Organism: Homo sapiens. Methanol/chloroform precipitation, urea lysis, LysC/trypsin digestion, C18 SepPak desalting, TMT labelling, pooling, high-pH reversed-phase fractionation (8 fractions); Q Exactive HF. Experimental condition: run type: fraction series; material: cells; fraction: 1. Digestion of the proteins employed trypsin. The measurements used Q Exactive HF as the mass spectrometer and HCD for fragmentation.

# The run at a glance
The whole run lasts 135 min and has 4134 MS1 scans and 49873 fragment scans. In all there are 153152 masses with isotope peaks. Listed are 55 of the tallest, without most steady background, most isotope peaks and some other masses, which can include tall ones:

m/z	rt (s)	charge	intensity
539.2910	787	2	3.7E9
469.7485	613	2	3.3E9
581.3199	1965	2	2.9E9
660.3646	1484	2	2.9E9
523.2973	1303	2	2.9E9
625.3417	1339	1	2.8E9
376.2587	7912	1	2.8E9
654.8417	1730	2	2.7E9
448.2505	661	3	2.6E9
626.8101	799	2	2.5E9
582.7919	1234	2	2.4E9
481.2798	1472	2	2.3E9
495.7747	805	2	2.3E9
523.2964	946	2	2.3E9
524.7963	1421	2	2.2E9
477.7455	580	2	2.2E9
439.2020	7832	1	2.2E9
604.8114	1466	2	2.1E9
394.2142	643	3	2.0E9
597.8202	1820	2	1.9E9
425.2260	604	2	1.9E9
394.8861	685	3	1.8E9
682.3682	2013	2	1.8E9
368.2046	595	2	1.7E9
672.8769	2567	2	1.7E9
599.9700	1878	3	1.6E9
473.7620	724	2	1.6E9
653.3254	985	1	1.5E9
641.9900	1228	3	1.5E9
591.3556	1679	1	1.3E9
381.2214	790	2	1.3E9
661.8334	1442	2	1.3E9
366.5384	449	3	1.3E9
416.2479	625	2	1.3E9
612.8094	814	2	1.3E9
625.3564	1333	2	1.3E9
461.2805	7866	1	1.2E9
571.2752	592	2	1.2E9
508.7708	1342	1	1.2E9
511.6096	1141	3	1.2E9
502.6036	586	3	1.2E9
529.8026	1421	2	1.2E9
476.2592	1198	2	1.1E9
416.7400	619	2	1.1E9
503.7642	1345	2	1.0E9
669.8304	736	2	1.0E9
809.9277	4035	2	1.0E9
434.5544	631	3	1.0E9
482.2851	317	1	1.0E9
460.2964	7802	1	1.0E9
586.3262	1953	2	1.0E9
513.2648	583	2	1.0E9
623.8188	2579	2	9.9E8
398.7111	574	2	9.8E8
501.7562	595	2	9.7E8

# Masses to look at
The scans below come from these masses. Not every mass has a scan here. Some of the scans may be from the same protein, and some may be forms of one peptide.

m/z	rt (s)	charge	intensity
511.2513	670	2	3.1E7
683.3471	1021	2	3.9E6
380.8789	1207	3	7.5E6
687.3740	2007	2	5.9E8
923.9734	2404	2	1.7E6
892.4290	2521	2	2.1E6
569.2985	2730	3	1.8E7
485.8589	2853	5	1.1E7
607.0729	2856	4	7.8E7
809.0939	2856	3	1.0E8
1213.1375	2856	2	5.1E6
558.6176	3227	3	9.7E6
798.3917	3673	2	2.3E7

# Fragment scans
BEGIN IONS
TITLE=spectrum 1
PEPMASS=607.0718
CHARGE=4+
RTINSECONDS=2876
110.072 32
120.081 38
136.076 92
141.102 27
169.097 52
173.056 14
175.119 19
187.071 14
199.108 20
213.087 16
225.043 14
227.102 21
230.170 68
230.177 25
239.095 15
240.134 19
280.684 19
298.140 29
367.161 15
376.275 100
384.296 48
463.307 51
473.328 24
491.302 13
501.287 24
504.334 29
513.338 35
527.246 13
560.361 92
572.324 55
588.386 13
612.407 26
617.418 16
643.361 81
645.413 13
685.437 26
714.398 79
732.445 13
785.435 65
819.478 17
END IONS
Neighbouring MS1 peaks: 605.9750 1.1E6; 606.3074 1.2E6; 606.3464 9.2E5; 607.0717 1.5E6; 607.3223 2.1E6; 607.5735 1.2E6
Peptide matches: {"(+229.16)-AAEAAAAPAESAAPAAGEEPSK(+229.16)": "strong, 90%"}
Ion assignments:
y1 376.275
y3 560.361
b5 643.361
b6 714.398
tag ion 230.170
b7 785.435
b4 572.324
int AP 169.097
y2 463.307
int PAE 298.140
int AP-28 141.102
b3 501.287
int EP 227.102
int EP-28 199.108
y3^2 280.684
int AAP 240.134
int GE 187.071
int PAESAA 527.246

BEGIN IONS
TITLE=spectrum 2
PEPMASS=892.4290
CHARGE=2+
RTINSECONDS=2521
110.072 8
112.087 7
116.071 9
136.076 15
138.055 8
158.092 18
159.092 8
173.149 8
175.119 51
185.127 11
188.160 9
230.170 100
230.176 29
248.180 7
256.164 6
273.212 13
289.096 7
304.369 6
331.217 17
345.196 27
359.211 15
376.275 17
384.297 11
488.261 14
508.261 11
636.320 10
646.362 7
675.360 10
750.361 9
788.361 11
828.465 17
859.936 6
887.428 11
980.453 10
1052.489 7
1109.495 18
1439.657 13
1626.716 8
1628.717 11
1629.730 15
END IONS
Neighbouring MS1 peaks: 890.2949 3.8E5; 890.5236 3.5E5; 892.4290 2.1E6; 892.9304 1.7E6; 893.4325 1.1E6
Peptide matches: {"(+229.16)-DYQNTEEVC(+57.02)QLR": "very strong, 99%"}
Ion assignments:
tag ion 230.170
y1 175.119
b1 345.196
b7 1109.495
y1-17 158.092
immonium Y 136.076
y11 1439.657
b2 508.261
y5 675.360
b6 980.453
b3 636.320
b4 750.361
immonium R-17 112.087

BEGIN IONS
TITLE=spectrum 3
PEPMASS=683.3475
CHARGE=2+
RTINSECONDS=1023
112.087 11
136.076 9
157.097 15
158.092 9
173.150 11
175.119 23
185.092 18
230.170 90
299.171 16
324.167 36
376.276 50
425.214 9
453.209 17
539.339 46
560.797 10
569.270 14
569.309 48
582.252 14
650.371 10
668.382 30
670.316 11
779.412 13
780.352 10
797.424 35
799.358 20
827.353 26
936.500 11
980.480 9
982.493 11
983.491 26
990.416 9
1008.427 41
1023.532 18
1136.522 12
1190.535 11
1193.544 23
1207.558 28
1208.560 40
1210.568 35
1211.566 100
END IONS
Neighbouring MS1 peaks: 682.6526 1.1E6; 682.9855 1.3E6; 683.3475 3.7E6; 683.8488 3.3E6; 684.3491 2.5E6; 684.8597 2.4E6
Peptide matches: {"(+42.01)-GEPSREEYK(+229.16)": "very strong, 99%"}
Ion assignments:
tag ion 230.170
y1 376.276
y7^2 569.309
y2 539.339
y4 797.424
y3 668.382
b7 827.353
a7 799.358
y6-17 1023.532
b5 569.270
y4-18 779.412
y5-17 936.500
immonium R-17 112.087
y7-17^2 560.797
y3-18 650.371
immonium Y 136.076
b8 990.416

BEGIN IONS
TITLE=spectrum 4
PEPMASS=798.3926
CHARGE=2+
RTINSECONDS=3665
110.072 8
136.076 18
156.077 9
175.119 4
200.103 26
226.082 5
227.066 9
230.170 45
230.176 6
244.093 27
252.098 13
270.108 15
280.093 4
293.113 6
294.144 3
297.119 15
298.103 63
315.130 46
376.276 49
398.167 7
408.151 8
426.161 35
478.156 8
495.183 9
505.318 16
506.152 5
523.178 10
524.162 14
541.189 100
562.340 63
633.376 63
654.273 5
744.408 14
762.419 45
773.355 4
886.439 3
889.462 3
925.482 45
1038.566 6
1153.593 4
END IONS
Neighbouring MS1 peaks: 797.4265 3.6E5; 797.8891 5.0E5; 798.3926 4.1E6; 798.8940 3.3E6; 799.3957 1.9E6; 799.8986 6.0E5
Peptide matches: unassigned

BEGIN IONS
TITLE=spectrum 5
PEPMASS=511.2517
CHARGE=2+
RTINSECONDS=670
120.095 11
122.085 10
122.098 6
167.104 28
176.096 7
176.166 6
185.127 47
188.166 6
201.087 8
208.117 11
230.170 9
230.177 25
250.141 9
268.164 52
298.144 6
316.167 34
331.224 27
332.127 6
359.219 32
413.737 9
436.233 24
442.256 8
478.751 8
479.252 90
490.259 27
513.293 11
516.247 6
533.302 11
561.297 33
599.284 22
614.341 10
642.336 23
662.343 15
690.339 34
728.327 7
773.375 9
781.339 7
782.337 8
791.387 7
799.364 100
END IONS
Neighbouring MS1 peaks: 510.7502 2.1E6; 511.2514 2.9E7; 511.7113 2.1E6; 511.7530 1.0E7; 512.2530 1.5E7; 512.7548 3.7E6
Peptide matches: not identified

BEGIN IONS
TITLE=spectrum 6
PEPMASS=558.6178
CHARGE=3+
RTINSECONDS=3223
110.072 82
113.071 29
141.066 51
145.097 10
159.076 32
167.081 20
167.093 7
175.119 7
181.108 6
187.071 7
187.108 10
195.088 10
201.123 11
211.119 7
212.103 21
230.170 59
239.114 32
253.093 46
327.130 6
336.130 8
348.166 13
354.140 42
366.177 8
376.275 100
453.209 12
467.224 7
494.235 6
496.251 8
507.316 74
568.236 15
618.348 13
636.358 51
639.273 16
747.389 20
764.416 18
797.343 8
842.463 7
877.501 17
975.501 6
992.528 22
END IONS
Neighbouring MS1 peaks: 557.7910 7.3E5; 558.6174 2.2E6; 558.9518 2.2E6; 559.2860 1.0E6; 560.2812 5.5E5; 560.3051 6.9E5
Peptide matches: {"GTADVTHDLQEMK(+229.16)": "very strong, 99%"}
Ion assignments:
y1 376.275
immonium H 110.072
y2 507.316
tag ion 230.170
b2-18 141.066
y3 636.358
int HD 253.093
int THD 354.140
int TH 239.114
b2 159.076
y6 992.528
b3-18 212.103
y4-17 747.389
y4 764.416
y5 877.501
y3-18 618.348
int DVTH 453.209
int VT 201.123
int HDL 366.177
int THD-18 336.130
b8 797.343
int AD 187.071
int TH-28 211.119
int THDL 467.224
y6-17 975.501
int HDLQ 494.235
b4-18 327.130

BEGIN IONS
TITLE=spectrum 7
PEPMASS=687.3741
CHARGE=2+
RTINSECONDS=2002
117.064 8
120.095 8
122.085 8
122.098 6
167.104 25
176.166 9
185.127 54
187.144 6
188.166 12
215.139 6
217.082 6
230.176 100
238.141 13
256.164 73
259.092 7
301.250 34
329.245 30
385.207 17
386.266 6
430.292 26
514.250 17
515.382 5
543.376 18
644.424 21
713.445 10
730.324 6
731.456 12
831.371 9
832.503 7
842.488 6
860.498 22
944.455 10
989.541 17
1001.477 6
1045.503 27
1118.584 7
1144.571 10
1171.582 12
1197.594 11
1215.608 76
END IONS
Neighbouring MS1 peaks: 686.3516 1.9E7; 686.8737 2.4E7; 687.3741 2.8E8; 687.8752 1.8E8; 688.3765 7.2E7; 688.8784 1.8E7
Peptide matches: unknown

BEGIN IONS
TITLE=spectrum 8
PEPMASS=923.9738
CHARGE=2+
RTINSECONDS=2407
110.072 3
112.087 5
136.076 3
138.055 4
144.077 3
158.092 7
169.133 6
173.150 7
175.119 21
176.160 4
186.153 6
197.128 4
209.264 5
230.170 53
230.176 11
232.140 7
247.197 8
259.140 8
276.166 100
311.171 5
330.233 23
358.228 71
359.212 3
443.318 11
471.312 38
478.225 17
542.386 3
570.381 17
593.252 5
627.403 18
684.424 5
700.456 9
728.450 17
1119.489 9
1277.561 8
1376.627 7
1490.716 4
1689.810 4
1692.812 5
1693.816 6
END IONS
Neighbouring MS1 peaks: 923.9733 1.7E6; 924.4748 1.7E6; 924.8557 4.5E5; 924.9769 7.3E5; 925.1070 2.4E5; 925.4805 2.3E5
Peptide matches: {"(+229.16)-QIVGTPVNSEDSDTR": "very strong, 99%"}
Ion assignments:
y2 276.166
b1 358.228
tag ion 230.170
b2 471.312
a1 330.233
y1 175.119
b4 627.403
y4 478.225
b3 570.381
b5 728.450
a2 443.318
y10 1119.489
a5 700.456
y2-17 259.140
y12 1277.561
y13 1376.627
y1-17 158.092
int PV-28 169.133
immonium R-17 112.087
y5 593.252
int PVN 311.171
int PV 197.128
a3 542.386

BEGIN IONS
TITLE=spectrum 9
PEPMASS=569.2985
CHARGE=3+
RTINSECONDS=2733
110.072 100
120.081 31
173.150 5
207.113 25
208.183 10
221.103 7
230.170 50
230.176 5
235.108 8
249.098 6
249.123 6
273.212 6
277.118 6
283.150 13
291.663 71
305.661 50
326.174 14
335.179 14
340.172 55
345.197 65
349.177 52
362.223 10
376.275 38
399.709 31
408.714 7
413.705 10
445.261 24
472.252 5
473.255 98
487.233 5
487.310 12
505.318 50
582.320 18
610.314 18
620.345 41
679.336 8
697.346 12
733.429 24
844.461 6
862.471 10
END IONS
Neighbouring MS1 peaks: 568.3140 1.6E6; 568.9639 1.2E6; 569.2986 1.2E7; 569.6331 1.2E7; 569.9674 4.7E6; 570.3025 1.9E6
Peptide matches: {"(+229.16)-DQHSFELDEK(+229.16)": "very strong, 99%"}
Ion assignments:
immonium H 110.072
b2 473.255
b1 345.197
b4-18^2 340.172
b4^2 349.177
b3^2 305.661
tag ion 230.170
y2 505.318
y3 620.345
y1 376.275
immonium F 120.081
int SF-28 207.113
a2 445.261
y4 733.429
a3 582.320
b3 610.314
y2-18 487.310
b4 697.346
b5-18^2 413.705
y5 862.471
int SF 235.108
b4-18 679.336
y5-18 844.461
int FE-28 249.123
int FE 277.118
b6^2 487.233

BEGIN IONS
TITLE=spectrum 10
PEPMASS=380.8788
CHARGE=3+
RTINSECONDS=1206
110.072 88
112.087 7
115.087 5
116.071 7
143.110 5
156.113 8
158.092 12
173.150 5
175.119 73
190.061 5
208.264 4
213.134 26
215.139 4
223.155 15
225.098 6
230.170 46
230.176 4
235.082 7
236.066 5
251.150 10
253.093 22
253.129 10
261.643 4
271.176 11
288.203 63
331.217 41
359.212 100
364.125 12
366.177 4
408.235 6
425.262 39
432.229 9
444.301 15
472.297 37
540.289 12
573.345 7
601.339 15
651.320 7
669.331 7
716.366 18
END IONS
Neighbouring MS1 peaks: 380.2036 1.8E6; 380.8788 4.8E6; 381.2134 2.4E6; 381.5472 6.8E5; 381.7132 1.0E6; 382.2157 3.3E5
Peptide matches: {"(+229.16)-ELEDHIR": "very strong, 99%"}
Ion assignments:
b1 359.212
immonium H 110.072
y1 175.119
y2 288.203
tag ion 230.170
a1 331.217
y3 425.262
b2 472.297
y3^2 213.134
int DH 253.093
b4 716.366
a2 444.301
int HI-28 223.155
b3 601.339
y4 540.289
y1-17 158.092
y2-17 271.176
int HI 251.150
a3 573.345
y5-18 651.320
y5 669.331
immonium R-17 112.087
int DH-28 225.098
y3-17 408.235
y4-18^2 261.643
int DHI 366.177

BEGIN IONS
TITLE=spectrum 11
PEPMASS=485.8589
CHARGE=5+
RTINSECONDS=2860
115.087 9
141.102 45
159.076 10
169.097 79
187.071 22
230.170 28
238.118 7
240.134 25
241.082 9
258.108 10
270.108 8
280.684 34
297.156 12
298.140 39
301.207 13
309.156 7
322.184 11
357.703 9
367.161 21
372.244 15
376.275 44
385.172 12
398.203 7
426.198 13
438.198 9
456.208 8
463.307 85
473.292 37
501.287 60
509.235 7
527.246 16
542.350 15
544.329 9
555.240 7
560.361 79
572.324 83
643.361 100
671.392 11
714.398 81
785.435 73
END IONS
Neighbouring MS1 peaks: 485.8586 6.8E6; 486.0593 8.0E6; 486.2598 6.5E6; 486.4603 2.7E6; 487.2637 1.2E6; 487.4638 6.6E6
Same neutral mass as scan 1, at another charge and at about the same time. The peaks in common include scan 1's b4, b5, b6, b7, y1, y2, y3 and y3^2.
Peptide matches: {"(+229.16)-AAEAAAAPAESAAPAAGEEPSK(+229.16)": "strong, 90%"}
Ion assignments:
b5 643.361
y2 463.307
b4 572.324
b6 714.398
int AP 169.097
y3 560.361
b7 785.435
b3 501.287
int AP-28 141.102
y1 376.275
int PAE 298.140
a3 473.292
y3^2 280.684
tag ion 230.170
int AAP 240.134
int GE 187.071
int PAESAA 527.246
y3-18 542.350
b2 372.244
int PAAGE 426.198
b1 301.207
int PAES 385.172
int PAAG 297.156
y4-18 671.392
int SA 159.076
int AGE 258.108
a4 544.329
int PAESA 456.208
int PAAGEE 555.240

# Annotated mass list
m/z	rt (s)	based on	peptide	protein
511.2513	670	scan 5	no label	-
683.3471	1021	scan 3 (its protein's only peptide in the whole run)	(+42.01)-GEPSREEYK(+229.16)	MIF4GD (rests on one peptide)
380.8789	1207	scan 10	(+229.16)-ELEDHIR	APOL2
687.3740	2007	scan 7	no label	-
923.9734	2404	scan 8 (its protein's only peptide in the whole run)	(+229.16)-QIVGTPVNSEDSDTR	DNTTIP2 (rests on one peptide)
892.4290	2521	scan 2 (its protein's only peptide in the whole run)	(+229.16)-DYQNTEEVC(+57.02)QLR	KNTC1 (rests on one peptide)
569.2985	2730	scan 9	(+229.16)-DQHSFELDEK(+229.16)	ATL3
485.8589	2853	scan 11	(+229.16)-AAEAAAAPAESAAPAAGEEPSK(+229.16)	BASP1
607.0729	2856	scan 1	(+229.16)-AAEAAAAPAESAAPAAGEEPSK(+229.16)	BASP1
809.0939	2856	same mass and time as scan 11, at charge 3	(+229.16)-AAEAAAAPAESAAPAAGEEPSK(+229.16)	BASP1
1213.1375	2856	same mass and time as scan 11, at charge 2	(+229.16)-AAEAAAAPAESAAPAAGEEPSK(+229.16)	BASP1
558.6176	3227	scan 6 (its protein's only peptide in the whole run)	GTADVTHDLQEMK(+229.16)	SLC2A1 (rests on one peptide)
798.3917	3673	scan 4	no label	-